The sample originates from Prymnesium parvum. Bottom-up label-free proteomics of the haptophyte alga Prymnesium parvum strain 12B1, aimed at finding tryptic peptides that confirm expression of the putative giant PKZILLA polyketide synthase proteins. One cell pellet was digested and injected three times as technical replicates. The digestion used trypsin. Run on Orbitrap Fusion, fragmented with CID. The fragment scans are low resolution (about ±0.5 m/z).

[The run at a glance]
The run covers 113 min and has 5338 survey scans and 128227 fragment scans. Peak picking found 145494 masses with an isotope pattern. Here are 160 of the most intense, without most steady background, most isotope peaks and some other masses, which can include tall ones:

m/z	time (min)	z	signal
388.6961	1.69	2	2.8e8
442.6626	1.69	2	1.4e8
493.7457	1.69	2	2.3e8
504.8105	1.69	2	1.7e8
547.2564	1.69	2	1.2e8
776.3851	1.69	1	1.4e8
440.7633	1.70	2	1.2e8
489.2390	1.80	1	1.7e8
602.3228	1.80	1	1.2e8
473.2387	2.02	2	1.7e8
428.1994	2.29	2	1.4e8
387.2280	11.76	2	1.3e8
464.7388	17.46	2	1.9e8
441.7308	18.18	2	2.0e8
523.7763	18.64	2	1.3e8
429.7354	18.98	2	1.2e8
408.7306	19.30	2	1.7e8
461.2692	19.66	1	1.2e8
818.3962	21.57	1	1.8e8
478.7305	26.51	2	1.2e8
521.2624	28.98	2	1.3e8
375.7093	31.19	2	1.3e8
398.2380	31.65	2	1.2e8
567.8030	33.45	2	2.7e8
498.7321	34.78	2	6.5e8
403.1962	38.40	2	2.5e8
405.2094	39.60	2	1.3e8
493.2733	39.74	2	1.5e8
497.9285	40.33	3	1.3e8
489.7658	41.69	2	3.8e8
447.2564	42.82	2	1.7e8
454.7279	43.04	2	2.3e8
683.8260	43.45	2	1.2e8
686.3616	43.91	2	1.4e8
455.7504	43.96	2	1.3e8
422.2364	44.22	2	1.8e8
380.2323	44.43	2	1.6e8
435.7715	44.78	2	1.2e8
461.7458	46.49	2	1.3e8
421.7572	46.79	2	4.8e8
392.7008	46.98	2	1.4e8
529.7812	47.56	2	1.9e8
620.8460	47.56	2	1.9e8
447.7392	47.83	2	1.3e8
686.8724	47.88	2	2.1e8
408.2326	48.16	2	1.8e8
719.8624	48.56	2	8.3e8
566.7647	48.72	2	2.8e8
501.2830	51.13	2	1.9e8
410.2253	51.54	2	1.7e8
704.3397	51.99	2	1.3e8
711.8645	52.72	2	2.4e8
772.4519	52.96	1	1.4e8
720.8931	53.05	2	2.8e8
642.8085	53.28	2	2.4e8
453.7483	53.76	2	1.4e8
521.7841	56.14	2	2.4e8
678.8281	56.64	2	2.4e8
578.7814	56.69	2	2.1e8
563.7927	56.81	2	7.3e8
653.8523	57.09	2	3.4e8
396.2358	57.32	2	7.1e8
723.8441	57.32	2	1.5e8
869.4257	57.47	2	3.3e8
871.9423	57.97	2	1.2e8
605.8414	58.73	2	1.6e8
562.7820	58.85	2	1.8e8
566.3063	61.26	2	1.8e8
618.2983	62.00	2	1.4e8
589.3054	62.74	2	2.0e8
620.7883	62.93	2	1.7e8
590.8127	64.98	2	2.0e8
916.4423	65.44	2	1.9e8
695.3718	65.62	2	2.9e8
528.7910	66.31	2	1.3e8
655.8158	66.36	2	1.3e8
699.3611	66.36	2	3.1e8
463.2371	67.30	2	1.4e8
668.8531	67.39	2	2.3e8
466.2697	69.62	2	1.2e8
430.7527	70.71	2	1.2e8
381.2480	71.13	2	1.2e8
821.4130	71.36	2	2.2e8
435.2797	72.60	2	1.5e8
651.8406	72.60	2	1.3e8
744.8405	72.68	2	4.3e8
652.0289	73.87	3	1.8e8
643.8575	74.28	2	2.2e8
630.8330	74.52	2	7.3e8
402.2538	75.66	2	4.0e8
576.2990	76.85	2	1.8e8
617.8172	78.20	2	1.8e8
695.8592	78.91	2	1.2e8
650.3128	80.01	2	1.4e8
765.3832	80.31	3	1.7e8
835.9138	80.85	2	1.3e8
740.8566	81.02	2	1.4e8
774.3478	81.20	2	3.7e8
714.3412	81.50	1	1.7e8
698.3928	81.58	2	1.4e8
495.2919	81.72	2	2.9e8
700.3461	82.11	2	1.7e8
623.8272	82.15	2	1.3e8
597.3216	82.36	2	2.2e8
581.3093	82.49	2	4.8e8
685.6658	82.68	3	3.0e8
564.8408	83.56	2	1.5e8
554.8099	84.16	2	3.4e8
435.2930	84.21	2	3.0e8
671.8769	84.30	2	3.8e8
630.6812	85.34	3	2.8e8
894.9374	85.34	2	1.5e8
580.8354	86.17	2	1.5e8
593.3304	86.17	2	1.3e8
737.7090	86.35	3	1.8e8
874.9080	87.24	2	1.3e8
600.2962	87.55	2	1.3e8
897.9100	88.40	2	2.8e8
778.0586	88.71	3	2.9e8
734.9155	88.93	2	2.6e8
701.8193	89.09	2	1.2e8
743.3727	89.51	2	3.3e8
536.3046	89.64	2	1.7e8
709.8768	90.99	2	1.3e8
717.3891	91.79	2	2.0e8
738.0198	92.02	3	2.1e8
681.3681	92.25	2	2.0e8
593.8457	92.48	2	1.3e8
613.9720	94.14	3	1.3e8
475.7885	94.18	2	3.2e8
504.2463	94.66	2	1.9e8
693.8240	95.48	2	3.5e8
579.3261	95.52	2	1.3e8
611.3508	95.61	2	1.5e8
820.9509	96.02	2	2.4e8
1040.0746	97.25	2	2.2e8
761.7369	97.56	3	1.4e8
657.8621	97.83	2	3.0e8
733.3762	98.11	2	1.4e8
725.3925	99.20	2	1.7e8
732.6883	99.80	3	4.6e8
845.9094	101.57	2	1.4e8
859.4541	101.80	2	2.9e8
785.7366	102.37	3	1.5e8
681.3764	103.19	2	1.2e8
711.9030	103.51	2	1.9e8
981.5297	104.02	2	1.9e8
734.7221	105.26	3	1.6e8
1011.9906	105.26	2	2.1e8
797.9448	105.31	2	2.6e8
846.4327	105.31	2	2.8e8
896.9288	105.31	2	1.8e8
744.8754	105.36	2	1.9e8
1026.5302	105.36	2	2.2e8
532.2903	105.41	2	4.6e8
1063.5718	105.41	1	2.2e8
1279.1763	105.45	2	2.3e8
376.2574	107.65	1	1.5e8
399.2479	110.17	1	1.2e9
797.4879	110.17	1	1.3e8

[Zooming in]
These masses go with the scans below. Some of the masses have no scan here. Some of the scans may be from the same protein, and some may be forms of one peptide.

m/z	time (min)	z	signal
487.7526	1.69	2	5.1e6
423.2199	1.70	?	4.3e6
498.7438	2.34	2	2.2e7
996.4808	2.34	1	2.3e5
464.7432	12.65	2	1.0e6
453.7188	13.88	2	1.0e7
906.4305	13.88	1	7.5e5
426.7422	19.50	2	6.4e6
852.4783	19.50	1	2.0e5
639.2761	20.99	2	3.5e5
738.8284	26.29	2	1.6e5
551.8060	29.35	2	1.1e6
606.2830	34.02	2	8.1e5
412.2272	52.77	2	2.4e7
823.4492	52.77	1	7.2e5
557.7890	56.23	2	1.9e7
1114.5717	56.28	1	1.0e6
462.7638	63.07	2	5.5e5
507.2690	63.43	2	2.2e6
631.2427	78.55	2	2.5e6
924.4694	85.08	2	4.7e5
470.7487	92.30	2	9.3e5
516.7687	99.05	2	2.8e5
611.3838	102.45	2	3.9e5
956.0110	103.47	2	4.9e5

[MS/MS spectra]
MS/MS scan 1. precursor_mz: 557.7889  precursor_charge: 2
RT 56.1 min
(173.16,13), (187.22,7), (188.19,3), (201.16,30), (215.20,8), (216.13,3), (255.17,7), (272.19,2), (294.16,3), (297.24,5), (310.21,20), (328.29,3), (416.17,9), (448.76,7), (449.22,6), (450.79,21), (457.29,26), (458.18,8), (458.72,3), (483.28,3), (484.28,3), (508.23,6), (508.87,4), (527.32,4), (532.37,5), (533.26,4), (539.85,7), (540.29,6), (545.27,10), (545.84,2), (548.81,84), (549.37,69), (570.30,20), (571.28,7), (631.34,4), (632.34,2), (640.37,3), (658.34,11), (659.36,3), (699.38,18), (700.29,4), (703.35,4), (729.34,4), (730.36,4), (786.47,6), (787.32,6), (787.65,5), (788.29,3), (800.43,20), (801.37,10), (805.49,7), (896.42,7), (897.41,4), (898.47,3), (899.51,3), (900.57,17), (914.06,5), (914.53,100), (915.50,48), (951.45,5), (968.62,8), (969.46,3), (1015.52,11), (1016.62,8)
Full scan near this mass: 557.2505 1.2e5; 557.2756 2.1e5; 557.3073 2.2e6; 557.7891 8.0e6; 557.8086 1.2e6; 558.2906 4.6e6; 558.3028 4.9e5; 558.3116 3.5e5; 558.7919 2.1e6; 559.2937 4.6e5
Peptide call: VTNTEIFYK (almost certain, 99%)
Marked peaks: 310.21 [y2]; 457.29 [y3]; 570.30 [y4]; 699.38 [y5]; 800.43 [y6]; 914.53 [y7]; 1015.52 [y8]; 508.23 [y8²⁺]; 201.16 [b2]; 416.17 [b4]; 545.27 [b5]; 658.34 [b6]; 805.49 [b7]; 968.62 [b8]; 896.42 [y7-H2O]; 297.24 [b3-H2O]; 527.32 [b5-H2O]; 640.37 [b6-H2O]; 951.45 [b8-NH3]; 173.16 [a2]; 548.81 [p-H2O²⁺]; 458.18 [y3 13C]; 571.28 [y4 13C]; 659.36 [b6 13C]; 700.29 [y5 13C]; 801.37 [y6 13C]; 915.50 [y7 13C]; 969.46 [b8 13C]; 1016.62 [y8 13C]

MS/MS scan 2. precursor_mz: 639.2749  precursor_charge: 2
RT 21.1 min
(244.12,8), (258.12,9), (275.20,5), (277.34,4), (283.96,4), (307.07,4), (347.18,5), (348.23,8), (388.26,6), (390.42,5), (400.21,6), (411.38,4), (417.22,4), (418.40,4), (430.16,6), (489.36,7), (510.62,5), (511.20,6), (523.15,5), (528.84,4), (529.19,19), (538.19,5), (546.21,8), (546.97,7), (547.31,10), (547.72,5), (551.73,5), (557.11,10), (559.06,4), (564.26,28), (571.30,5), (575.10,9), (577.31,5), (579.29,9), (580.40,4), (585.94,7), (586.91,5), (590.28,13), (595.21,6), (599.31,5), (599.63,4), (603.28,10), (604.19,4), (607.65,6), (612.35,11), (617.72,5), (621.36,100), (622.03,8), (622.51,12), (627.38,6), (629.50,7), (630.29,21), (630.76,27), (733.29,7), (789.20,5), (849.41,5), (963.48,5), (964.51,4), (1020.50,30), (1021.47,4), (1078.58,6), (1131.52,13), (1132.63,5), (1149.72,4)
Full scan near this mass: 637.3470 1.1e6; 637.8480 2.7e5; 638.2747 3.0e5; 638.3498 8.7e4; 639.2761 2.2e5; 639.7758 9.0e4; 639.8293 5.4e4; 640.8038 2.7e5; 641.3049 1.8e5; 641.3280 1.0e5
Peptide call: AGEGDDDETLQK (almost certain, 99%)
Marked peaks: 275.20 [y2]; 388.26 [y3]; 489.36 [y4]; 963.48 [y8]; 1020.50 [y9]; 258.12 [b3]; 430.16 [b5]; 1131.52 [b11]; 630.29 [p-H2O²⁺]; 964.51 [y8 13C]; 1021.47 [y9 13C]; 1132.63 [b11 13C]

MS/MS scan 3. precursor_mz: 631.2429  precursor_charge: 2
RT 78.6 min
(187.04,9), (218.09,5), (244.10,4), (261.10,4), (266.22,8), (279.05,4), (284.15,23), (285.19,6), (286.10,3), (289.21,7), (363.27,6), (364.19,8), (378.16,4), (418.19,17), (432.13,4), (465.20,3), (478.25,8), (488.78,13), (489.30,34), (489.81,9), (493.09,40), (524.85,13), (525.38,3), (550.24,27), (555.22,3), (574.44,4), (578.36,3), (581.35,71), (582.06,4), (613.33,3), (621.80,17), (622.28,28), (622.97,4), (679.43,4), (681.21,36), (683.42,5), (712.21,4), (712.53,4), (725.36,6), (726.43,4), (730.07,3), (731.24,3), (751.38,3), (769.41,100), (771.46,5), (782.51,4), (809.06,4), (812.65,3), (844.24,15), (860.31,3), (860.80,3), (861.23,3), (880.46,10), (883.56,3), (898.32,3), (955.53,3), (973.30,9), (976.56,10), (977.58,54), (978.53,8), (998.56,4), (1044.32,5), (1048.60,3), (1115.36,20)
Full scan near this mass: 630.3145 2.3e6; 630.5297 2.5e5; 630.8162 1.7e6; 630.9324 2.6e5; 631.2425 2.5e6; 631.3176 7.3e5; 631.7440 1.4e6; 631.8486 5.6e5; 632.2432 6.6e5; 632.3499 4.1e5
Peptide call: C[+39.9949]YGEGMYEAAK (more likely than not, 70%) / something else (less likely, 30%)
Marked peaks: 218.09 [y2]; 289.21 [y3]; 418.19 [y4]; 581.35 [y5]; 769.41 [y7]; 898.32 [y8]; 955.53 [y9]; 478.25 [y9²⁺]; 364.19 [b3]; 493.09 [b4]; 550.24 [b5]; 681.21 [b6]; 844.24 [b7]; 973.30 [b8]; 1044.32 [b9]; 1115.36 [b10]; 751.38 [y7-H2O]; 880.46 [y8-H2O]; 279.05 [a2]; 465.20 [a4]; 622.28 [p-H2O²⁺]

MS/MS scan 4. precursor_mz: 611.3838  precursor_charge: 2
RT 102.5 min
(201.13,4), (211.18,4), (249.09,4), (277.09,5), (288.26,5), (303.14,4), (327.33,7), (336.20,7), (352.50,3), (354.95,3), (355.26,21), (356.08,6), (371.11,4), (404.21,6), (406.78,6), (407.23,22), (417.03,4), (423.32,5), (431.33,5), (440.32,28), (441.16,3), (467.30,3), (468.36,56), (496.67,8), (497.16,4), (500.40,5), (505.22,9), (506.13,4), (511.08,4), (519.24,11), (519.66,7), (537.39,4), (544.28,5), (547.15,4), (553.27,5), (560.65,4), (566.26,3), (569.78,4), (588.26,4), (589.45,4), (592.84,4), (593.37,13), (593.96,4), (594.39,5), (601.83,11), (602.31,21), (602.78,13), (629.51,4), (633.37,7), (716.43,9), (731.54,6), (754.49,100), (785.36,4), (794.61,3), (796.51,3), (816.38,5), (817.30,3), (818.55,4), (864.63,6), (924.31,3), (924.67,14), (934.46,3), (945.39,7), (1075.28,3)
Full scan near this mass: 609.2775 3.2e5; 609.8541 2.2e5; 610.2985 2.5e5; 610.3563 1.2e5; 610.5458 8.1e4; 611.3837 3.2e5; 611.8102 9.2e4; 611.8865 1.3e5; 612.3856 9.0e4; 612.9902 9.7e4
Peptide call: ALIGIPLLQQR (almost certain, 99%)
Marked peaks: 303.14 [y2]; 431.33 [y3]; 544.28 [y4]; 754.49 [y6]; 924.67 [y8]; 519.24 [y9²⁺]; 355.26 [b4]; 468.36 [b5]; 327.33 [a4]; 440.32 [a5]; 602.31 [p-H2O²⁺]; 356.08 [b4 13C]

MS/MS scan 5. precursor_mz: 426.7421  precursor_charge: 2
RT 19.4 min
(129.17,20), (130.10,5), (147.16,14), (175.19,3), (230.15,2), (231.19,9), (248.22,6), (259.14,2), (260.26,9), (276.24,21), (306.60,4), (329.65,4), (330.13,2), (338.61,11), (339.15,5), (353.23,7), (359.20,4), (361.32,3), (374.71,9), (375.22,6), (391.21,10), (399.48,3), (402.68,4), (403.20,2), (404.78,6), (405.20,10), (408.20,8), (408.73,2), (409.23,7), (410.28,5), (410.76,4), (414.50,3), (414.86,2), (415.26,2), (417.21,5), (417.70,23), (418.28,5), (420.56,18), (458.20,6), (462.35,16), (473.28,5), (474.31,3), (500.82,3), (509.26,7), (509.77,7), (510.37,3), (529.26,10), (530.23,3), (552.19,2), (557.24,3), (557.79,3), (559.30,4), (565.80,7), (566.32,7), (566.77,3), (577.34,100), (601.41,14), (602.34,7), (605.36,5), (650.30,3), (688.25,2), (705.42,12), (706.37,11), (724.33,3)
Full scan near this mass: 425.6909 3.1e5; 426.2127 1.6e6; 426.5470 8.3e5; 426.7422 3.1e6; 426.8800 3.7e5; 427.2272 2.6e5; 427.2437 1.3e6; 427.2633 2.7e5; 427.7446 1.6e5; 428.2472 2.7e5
Peptide call: FKDTLTK (almost certain, 99%)
Marked peaks: 147.16 [y1]; 361.32 [y3]; 462.35 [y4]; 577.34 [y5]; 705.42 [y6]; 276.24 [b2]; 391.21 [b3]; 605.36 [b5]; 129.17 [y1-H2O]; 230.15 [y2-H2O]; 231.19 [y2-NH3]; 559.30 [y5-H2O]; 259.14 [b2-NH3]; 417.70 [p-H2O²⁺]

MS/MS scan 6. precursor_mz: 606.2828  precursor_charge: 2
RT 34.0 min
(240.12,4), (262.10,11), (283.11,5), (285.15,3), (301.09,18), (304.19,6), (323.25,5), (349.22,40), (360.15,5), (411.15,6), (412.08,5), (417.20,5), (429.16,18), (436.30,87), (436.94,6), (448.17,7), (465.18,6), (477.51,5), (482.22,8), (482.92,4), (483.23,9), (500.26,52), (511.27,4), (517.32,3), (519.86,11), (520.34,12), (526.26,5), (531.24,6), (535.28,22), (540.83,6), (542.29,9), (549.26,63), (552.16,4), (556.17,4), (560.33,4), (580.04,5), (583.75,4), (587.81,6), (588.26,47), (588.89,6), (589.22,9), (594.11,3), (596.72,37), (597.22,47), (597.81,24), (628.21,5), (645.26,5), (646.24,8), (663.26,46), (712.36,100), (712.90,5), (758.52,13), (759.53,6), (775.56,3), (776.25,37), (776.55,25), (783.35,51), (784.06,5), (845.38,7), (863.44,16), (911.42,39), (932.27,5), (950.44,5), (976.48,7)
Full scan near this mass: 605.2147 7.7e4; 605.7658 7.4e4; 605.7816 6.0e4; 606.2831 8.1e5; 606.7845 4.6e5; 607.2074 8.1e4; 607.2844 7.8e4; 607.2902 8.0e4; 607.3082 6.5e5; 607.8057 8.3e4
Peptide call: DGQQAYLSSSR (almost certain, 99%)
Marked peaks: 262.10 [y2]; 349.22 [y3]; 436.30 [y4]; 549.26 [y5]; 712.36 [y6]; 783.35 [y7]; 911.42 [y8]; 520.34 [y9²⁺]; 301.09 [b3]; 429.16 [b4]; 500.26 [b5]; 663.26 [b6]; 776.25 [b7]; 863.44 [b8]; 950.44 [b9]; 531.24 [y5-H2O]; 283.11 [b3-H2O]; 411.15 [b4-H2O]; 482.22 [b5-H2O]; 483.23 [b5-NH3]; 645.26 [b6-H2O]; 646.24 [b6-NH3]; 845.38 [b8-H2O]; 597.22 [p-H2O²⁺]

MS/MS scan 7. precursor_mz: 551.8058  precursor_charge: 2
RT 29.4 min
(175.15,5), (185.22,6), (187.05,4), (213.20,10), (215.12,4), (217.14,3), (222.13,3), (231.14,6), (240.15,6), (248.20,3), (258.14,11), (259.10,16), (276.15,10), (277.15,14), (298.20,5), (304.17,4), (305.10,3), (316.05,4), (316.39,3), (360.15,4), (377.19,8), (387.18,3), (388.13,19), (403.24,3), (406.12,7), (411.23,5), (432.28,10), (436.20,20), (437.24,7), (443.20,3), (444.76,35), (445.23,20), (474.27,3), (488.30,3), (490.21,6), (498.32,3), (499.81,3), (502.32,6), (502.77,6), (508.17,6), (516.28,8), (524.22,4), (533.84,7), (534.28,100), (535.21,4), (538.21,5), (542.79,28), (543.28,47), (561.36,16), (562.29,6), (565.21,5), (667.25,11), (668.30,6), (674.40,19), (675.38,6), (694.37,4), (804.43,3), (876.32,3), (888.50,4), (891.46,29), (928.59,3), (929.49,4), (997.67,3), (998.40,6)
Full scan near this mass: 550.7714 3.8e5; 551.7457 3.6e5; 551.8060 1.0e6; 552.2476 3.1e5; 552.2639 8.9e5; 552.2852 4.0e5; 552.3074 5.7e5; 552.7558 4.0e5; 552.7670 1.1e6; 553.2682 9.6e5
Peptide call: VDTLIEKER (almost certain, 99%)
Marked peaks: 175.15 [y1]; 304.17 [y2]; 432.28 [y3]; 561.36 [y4]; 674.40 [y5]; 888.50 [y7]; 444.76 [y7²⁺]; 215.12 [b2]; 316.05 [b3]; 928.59 [b8]; 298.20 [b3-H2O]; 411.23 [b4-H2O]; 187.05 [a2]; 543.28 [p-H2O²⁺]; 562.29 [y4 13C]; 675.38 [y5 13C]

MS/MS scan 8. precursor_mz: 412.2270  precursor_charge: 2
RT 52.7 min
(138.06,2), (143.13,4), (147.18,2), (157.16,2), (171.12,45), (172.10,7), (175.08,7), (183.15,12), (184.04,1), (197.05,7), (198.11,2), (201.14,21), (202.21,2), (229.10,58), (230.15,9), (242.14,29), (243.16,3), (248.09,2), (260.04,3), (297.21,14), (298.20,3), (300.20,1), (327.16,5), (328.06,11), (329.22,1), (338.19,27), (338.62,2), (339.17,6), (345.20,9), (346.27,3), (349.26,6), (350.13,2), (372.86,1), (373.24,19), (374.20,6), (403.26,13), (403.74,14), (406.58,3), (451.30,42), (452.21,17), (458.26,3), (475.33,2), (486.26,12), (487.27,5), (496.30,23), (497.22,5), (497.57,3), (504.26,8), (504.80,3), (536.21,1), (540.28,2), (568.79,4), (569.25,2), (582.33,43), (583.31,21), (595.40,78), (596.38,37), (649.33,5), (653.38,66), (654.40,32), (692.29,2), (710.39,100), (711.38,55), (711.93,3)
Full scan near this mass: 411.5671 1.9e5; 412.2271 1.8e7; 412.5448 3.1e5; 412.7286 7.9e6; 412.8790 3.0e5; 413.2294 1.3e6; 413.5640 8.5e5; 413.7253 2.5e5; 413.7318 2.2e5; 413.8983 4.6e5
Peptide call: IGAMLYR (almost certain, 99%)
Marked peaks: 175.08 [y1]; 338.19 [y2]; 451.30 [y3]; 582.33 [y4]; 653.38 [y5]; 327.16 [y5²⁺]; 710.39 [y6]; 171.12 [b2]; 242.14 [b3]; 373.24 [b4]; 486.26 [b5]; 649.33 [b6]; 157.16 [y1-H2O]; 143.13 [a2]; 345.20 [a4]; 458.26 [a5]; 403.26 [p-H2O²⁺]; 374.20 [b4 13C]; 452.21 [y3 13C]; 487.27 [b5 13C]; 583.31 [y4 13C]; 654.40 [y5 13C]; 711.38 [y6 13C]

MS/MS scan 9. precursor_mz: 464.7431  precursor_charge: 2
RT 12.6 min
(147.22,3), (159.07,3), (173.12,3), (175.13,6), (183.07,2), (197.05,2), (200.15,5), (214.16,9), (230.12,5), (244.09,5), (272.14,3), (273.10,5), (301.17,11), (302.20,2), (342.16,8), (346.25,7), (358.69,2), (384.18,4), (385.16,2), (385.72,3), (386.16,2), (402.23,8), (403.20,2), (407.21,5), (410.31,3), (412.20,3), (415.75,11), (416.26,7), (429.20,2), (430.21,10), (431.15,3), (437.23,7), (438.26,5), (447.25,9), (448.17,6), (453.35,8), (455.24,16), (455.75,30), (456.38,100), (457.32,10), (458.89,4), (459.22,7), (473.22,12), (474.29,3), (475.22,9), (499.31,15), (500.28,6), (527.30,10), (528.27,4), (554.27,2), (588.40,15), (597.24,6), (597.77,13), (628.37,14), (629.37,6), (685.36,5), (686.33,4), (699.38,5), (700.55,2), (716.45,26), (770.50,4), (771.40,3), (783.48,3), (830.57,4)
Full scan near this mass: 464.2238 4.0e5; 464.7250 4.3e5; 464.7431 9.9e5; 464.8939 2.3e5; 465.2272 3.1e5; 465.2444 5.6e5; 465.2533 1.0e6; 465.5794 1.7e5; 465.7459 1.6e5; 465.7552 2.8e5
Peptide call: SAAATAPSPR (almost certain, 99%)
Marked peaks: 175.13 [y1]; 272.14 [y2]; 527.30 [y5]; 628.37 [y6]; 699.38 [y7]; 770.50 [y8]; 159.07 [b2]; 230.12 [b3]; 301.17 [b4]; 402.23 [b5]; 473.22 [b6]; 342.16 [y3-NH3]; 384.18 [b5-H2O]; 455.24 [b6-H2O]; 273.10 [a4]; 455.75 [p-H2O²⁺]; 403.20 [b5 13C]; 474.29 [b6 13C]; 528.27 [y5 13C]; 700.55 [y7 13C]

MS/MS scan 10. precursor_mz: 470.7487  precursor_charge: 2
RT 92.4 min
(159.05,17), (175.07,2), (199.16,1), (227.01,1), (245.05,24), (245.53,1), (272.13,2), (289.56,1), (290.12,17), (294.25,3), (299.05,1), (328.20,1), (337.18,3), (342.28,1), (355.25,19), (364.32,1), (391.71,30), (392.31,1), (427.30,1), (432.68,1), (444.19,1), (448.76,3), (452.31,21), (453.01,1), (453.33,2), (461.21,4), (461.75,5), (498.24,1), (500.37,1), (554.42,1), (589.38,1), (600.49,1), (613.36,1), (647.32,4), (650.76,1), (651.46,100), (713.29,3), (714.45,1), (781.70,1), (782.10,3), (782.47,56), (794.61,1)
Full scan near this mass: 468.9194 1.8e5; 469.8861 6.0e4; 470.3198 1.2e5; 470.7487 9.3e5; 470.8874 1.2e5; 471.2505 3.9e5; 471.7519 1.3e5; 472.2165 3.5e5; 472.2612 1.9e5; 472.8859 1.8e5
Peptide call: SAMPFLFK (almost certain, 99%)
Marked peaks: 294.25 [y2]; 651.46 [y5]; 782.47 [y6]; 391.71 [y6²⁺]; 159.05 [b2]; 290.12 [b3]; 647.32 [b6]; 461.75 [p-H2O²⁺]

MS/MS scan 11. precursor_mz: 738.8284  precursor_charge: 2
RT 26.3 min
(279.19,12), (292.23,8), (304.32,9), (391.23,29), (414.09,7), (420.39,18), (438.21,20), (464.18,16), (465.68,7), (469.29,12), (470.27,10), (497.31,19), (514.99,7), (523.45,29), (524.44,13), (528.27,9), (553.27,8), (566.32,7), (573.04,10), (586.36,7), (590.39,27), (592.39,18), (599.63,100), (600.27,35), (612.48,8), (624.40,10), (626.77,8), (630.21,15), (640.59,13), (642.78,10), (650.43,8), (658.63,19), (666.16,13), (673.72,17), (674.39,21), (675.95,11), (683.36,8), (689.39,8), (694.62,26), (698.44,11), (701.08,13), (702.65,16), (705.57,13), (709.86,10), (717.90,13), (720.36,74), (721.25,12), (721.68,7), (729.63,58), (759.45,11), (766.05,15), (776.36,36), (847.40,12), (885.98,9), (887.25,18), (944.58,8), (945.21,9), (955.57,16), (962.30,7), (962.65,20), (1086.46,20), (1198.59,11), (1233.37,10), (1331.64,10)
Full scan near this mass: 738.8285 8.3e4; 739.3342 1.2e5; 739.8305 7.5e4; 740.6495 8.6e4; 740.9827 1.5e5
Peptide call: AATEAADAADAQSER (almost certain, 99%)
Marked peaks: 304.32 [y2]; 391.23 [y3]; 590.39 [y5]; 776.36 [y7]; 847.40 [y8]; 962.65 [y9]; 1233.37 [y12]; 630.21 [b7]; 887.25 [b10]; 1086.46 [b12]; 944.58 [y9-H2O]; 497.31 [b6-H2O]; 683.36 [b8-H2O]; 729.63 [p-H2O²⁺]

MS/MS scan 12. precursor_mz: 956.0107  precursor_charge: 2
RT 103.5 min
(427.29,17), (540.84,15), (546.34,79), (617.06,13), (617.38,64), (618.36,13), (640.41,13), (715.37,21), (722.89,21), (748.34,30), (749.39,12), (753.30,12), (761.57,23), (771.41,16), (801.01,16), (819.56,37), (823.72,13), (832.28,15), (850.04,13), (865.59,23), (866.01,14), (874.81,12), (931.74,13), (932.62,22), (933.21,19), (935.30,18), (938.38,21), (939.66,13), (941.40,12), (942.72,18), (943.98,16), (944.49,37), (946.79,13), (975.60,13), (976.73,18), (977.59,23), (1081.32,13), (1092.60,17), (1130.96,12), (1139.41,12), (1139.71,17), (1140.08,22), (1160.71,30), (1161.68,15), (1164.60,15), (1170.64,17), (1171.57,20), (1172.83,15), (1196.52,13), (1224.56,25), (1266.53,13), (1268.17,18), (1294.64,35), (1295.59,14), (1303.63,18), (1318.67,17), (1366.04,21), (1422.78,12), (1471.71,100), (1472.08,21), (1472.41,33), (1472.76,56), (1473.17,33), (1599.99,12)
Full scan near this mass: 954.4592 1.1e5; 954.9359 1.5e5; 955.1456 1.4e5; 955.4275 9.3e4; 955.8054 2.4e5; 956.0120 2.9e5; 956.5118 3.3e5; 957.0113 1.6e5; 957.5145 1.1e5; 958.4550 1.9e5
Peptide call: VIVQPDVDLLAMAPTGSGK (almost certain, 99%)
Marked peaks: 546.34 [y6]; 617.38 [y7]; 748.34 [y8]; 819.56 [y9]; 932.62 [y10]; 1160.71 [y12]; 1471.71 [y15]; 1599.99 [y16]; 850.04 [y17²⁺]; 1092.60 [b10]; 1294.64 [b12]; 618.36 [y7 13C]; 749.39 [y8 13C]; 1161.68 [y12 13C]; 1295.59 [b12 13C]

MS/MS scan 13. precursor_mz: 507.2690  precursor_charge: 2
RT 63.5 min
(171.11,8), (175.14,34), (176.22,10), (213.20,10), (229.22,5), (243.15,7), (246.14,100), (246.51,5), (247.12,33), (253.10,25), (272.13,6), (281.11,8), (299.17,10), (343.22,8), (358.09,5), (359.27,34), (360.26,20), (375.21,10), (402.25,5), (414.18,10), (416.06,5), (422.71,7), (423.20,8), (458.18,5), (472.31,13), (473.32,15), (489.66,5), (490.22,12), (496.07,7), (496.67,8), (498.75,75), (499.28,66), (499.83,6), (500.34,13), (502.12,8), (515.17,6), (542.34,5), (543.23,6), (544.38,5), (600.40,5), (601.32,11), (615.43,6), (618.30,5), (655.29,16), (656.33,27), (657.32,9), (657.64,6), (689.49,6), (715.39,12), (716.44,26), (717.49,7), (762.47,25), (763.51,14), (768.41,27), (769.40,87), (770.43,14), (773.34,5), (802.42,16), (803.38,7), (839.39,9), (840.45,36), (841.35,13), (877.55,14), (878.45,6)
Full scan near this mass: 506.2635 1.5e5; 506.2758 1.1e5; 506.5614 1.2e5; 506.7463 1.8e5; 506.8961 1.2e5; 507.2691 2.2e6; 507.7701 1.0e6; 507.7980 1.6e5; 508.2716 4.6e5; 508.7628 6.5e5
Peptide call: unknown

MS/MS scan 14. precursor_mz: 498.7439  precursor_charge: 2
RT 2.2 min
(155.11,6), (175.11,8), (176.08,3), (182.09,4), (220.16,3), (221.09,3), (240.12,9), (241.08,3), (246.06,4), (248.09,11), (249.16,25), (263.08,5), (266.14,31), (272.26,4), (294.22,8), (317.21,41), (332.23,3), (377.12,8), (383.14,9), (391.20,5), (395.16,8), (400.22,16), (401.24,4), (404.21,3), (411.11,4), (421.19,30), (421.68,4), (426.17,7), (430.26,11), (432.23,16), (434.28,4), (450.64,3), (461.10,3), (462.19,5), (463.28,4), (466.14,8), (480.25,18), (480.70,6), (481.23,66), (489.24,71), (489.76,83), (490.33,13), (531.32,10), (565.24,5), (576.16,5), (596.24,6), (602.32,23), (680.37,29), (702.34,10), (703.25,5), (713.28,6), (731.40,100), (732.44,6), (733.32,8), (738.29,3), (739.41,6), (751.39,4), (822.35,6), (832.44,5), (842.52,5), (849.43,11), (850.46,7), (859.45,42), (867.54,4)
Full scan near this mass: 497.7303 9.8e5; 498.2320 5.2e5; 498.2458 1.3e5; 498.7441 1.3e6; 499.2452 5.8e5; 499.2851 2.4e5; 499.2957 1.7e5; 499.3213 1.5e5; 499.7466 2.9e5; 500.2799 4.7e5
Peptide call: HQEAVDAAR (almost certain, 99%)
Marked peaks: 175.11 [y1]; 246.06 [y2]; 317.21 [y3]; 432.23 [y4]; 531.32 [y5]; 602.32 [y6]; 731.40 [y7]; 859.45 [y8]; 430.26 [y8²⁺]; 266.14 [b2]; 395.16 [b3]; 466.14 [b4]; 565.24 [b5]; 680.37 [b6]; 751.39 [b7]; 822.35 [b8]; 713.28 [y7-H2O]; 421.19 [y8-H2O²⁺]; 248.09 [b2-H2O]; 249.16 [b2-NH3]; 377.12 [b3-H2O]; 733.32 [b7-H2O]; 489.76 [p-H2O²⁺]; 732.44 [y7 13C]

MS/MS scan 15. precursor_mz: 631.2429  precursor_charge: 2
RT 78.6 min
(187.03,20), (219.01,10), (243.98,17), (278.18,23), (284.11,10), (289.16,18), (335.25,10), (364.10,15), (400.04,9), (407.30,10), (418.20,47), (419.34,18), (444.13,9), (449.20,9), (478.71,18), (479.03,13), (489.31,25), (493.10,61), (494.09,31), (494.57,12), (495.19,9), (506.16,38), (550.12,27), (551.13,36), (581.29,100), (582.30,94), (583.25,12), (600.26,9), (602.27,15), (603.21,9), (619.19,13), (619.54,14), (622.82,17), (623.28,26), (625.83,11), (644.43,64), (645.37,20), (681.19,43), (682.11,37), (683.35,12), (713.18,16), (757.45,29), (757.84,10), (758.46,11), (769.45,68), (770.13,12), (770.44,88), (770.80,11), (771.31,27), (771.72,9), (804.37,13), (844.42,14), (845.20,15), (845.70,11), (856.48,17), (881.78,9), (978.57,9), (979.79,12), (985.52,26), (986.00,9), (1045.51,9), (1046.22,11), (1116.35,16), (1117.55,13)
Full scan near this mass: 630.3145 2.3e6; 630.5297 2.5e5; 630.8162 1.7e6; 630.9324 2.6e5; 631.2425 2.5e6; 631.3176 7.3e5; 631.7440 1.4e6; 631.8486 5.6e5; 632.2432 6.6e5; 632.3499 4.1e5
Peptide call: C[+39.9949]YGEGMYEAAK (more likely than not, 70%) / something else (less likely, 30%)
Marked peaks: 289.16 [y3]; 418.20 [y4]; 581.29 [y5]; 769.45 [y7]; 364.10 [b3]; 493.10 [b4]; 550.12 [b5]; 681.19 [b6]; 419.34 [y4 13C]

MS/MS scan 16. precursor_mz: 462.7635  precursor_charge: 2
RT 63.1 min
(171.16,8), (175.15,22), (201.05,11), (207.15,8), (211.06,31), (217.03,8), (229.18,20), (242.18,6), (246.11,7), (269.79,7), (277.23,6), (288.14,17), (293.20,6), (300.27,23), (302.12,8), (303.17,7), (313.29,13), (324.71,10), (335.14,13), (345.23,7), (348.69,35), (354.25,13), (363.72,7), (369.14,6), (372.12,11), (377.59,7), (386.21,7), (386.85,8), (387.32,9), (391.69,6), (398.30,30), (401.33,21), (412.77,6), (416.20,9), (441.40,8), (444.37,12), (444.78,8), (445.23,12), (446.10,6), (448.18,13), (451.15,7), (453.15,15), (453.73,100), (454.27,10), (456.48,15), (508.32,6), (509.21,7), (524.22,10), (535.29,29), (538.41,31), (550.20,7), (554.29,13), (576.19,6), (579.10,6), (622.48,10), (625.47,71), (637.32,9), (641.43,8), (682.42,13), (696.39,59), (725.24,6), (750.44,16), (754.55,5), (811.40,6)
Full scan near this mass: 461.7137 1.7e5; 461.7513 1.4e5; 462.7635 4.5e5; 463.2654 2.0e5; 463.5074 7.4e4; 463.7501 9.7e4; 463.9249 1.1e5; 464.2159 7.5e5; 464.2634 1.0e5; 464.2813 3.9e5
Peptide call: [+42.0106]-SVASHLLR (almost certain, 99%)
Marked peaks: 175.15 [y1]; 288.14 [y2]; 401.33 [y3]; 538.41 [y4]; 269.79 [y4²⁺]; 625.47 [y5]; 313.29 [y5²⁺]; 696.39 [y6]; 348.69 [y6²⁺]; 398.30 [y7²⁺]; 229.18 [b2]; 300.27 [b3]; 387.32 [b4]; 524.22 [b5]; 637.32 [b6]; 750.44 [b7]; 211.06 [b2-H2O]; 369.14 [b4-H2O]; 453.73 [p-H2O²⁺]

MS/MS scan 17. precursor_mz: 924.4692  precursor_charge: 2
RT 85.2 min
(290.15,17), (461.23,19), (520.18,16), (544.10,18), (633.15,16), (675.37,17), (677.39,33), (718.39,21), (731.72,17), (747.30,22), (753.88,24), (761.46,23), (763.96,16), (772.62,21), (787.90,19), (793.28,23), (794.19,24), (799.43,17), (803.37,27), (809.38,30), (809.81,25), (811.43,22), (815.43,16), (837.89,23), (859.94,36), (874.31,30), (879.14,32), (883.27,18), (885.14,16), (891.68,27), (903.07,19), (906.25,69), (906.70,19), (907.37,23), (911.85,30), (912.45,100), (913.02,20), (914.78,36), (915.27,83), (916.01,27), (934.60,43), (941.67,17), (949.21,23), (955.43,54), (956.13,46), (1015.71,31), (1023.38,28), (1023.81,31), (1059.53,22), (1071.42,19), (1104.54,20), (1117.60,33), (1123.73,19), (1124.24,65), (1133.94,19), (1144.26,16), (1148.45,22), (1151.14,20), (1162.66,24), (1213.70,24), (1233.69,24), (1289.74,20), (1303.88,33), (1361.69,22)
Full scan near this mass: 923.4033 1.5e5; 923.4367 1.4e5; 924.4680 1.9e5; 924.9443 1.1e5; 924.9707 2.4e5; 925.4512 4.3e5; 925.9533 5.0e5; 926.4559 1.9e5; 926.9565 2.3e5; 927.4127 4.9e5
Peptide call: IELMQADIEQNTTTLK (more likely than not, 75%) / something else (less likely, 25%)
Marked peaks: 677.39 [y6]; 934.60 [y8]; 1162.66 [y10]; 1233.69 [y11]; 1361.69 [y12]; 915.27 [p-H2O²⁺]

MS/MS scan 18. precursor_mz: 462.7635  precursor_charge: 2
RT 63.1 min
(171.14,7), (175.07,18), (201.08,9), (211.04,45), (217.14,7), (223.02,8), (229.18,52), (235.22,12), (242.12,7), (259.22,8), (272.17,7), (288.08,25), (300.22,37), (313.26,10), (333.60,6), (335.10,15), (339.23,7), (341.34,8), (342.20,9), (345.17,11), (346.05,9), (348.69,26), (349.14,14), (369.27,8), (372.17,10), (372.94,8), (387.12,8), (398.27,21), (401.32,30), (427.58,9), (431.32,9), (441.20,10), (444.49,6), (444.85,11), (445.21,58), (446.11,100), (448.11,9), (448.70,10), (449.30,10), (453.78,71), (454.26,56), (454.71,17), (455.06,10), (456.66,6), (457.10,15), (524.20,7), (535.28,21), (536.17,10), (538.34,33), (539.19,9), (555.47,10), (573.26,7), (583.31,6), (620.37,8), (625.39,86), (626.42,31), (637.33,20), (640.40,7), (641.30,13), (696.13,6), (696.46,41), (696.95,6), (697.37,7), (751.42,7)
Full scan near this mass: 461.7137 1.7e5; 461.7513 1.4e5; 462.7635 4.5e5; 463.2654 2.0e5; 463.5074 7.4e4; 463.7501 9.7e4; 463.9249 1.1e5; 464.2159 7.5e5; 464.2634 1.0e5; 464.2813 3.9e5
Same precursor as scan 16 and at about the same time. The peaks in common include that scan's y2, y3, y4, y5, y5²⁺, y6, y6²⁺ and y7²⁺.
Peptide call: [+42.0106]-SVASHLLR (almost certain, 99%)
Marked peaks: 175.07 [y1]; 288.08 [y2]; 401.32 [y3]; 538.34 [y4]; 625.39 [y5]; 313.26 [y5²⁺]; 696.46 [y6]; 348.69 [y6²⁺]; 398.27 [y7²⁺]; 229.18 [b2]; 300.22 [b3]; 387.12 [b4]; 524.20 [b5]; 637.33 [b6]; 211.04 [b2-H2O]; 369.27 [b4-H2O]; 201.08 [a2]; 272.17 [a3]; 453.78 [p-H2O²⁺]; 539.19 [y4 13C]; 626.42 [y5 13C]

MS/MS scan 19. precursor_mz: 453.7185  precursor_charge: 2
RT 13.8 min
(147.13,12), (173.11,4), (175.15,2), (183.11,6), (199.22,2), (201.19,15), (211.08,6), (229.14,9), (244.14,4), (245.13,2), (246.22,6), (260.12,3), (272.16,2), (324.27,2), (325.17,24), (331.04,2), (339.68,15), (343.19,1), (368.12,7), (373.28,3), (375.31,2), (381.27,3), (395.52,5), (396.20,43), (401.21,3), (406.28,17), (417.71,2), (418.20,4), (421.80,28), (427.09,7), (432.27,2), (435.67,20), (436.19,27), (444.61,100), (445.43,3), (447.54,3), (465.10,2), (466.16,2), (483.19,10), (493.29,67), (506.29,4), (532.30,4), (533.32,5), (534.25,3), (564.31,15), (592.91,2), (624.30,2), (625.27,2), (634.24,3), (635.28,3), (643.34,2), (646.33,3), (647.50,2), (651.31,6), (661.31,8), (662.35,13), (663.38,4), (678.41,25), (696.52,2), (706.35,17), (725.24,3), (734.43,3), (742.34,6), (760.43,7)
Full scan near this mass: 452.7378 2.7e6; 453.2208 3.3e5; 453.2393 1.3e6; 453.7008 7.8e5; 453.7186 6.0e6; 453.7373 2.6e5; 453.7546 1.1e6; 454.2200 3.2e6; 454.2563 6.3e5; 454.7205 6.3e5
Peptide call: EVNASC[+57.0215]VK (almost certain, 99%)
Marked peaks: 147.13 [y1]; 246.22 [y2]; 406.28 [y3]; 493.29 [y4]; 564.31 [y5]; 678.41 [y6]; 339.68 [y6²⁺]; 229.14 [b2]; 343.19 [b3]; 211.08 [b2-H2O]; 325.17 [b3-H2O]; 396.20 [b4-H2O]; 483.19 [b5-H2O]; 643.34 [b6-H2O]; 742.34 [b7-H2O]; 201.19 [a2]; 444.61 [p-H2O²⁺]

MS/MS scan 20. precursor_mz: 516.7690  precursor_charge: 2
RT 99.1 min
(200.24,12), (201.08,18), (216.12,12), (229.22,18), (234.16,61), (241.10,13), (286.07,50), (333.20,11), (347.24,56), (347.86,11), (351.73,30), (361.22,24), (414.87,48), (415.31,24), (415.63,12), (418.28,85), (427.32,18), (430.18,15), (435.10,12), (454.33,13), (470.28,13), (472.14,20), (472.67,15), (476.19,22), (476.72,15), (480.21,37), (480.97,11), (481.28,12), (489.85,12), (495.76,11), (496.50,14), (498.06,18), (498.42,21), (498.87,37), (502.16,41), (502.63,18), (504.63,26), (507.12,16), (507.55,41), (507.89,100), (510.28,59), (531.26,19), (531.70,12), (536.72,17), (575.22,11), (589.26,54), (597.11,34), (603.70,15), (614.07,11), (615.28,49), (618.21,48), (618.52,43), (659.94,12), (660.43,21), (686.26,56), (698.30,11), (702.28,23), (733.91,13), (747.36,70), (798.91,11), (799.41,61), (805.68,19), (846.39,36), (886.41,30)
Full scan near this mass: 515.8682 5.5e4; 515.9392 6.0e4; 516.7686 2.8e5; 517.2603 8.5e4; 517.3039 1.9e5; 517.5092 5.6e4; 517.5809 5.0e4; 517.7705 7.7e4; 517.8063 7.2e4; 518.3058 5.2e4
Peptide call: [+27.9949]-WAESIALSK (highly likely, 90%)
Marked peaks: 234.16 [y2]; 347.24 [y3]; 418.28 [y4]; 531.26 [y5]; 618.21 [y6]; 747.36 [y7]; 286.07 [b2]; 502.16 [b4]; 615.28 [b5]; 686.26 [b6]; 799.41 [b7]; 886.41 [b8]; 216.12 [y2-H2O]; 507.89 [p-H2O²⁺]

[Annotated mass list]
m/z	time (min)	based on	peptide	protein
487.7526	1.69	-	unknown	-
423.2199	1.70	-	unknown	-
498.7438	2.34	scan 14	HQEAVDAAR	Clathrin heavy chain (A0AB34J4Q6)
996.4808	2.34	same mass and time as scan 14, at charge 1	HQEAVDAAR	Clathrin heavy chain (A0AB34J4Q6)
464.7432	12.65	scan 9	SAAATAPSPR	mannose-6-phosphate isomerase (A0AB34JWY4)
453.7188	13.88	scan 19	EVNASC[+57.0215]VK	Clathrin heavy chain (A0AB34J4Q6)
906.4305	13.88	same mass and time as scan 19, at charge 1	EVNASC[+57.0215]VK	Clathrin heavy chain (A0AB34J4Q6)
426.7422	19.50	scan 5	FKDTLTK	Clathrin heavy chain (A0AB34J4Q6)
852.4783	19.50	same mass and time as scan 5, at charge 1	FKDTLTK	Clathrin heavy chain (A0AB34J4Q6)
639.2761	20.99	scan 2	AGEGDDDETLQK	Poly A polymerase head domain-containing protein (A0AB34K2J7)
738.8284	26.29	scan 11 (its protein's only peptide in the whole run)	AATEAADAADAQSER	Uncharacterized protein (A0AB34JVI3) (rests on one peptide)
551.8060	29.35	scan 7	VDTLIEKER	Clathrin heavy chain (A0AB34J4Q6)
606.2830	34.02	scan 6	DGQQAYLSSSR	mannose-6-phosphate isomerase (A0AB34JWY4)
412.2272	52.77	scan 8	IGAMLYR	Clathrin heavy chain (A0AB34J4Q6)
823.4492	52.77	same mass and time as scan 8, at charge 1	IGAMLYR	Clathrin heavy chain (A0AB34J4Q6)
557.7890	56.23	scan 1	VTNTEIFYK	Clathrin heavy chain (A0AB34J4Q6)
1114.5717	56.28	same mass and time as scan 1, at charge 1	VTNTEIFYK	Clathrin heavy chain (A0AB34J4Q6)
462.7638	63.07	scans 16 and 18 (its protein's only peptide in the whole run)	[+42.0106]-SVASHLLR	Uncharacterized protein (A0AB34JUY8) (rests on one peptide)
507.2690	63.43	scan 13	unknown	-
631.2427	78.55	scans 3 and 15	C[+39.9949]YGEGMYEAAK (uncertain)	Clathrin heavy chain (A0AB34J4Q6), if the peptide is right
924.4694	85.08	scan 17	IELMQADIEQNTTTLK (uncertain)	Uncharacterized protein (A0AB34J1H6), if the peptide is right
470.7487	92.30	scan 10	SAMPFLFK	mannose-6-phosphate isomerase (A0AB34JWY4)
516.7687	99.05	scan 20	[+27.9949]-WAESIALSK	Clathrin heavy chain (A0AB34J4Q6)
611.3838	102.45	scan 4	ALIGIPLLQQR	Poly A polymerase head domain-containing protein (A0AB34K2J7)
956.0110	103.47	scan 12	VIVQPDVDLLAMAPTGSGK	Uncharacterized protein (A0AB34J1H6)

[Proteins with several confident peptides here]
- Scans 1, 5, 7, 8, 14, 19 and 20: 7 peptides of Clathrin heavy chain (AB1Y20_005212, A0AB34J4Q6). These scans cover residues 638-646, 656-663, 792-807, 911-917, 922-930 and 1011-1019 of its 1069 residues. Scans 3 and 15 may belong here too.
- Scans 2 and 4: 2 peptides of Poly A polymerase head domain-containing protein (AB1Y20_015964, A0AB34K2J7). These scans cover residues 656-667 and 978-988 of its 1053 residues.
- Scans 6, 9 and 10: 3 peptides of mannose-6-phosphate isomerase (AB1Y20_015158, A0AB34JWY4). These scans cover residues 53-62, 202-209 and 462-472 of its 555 residues.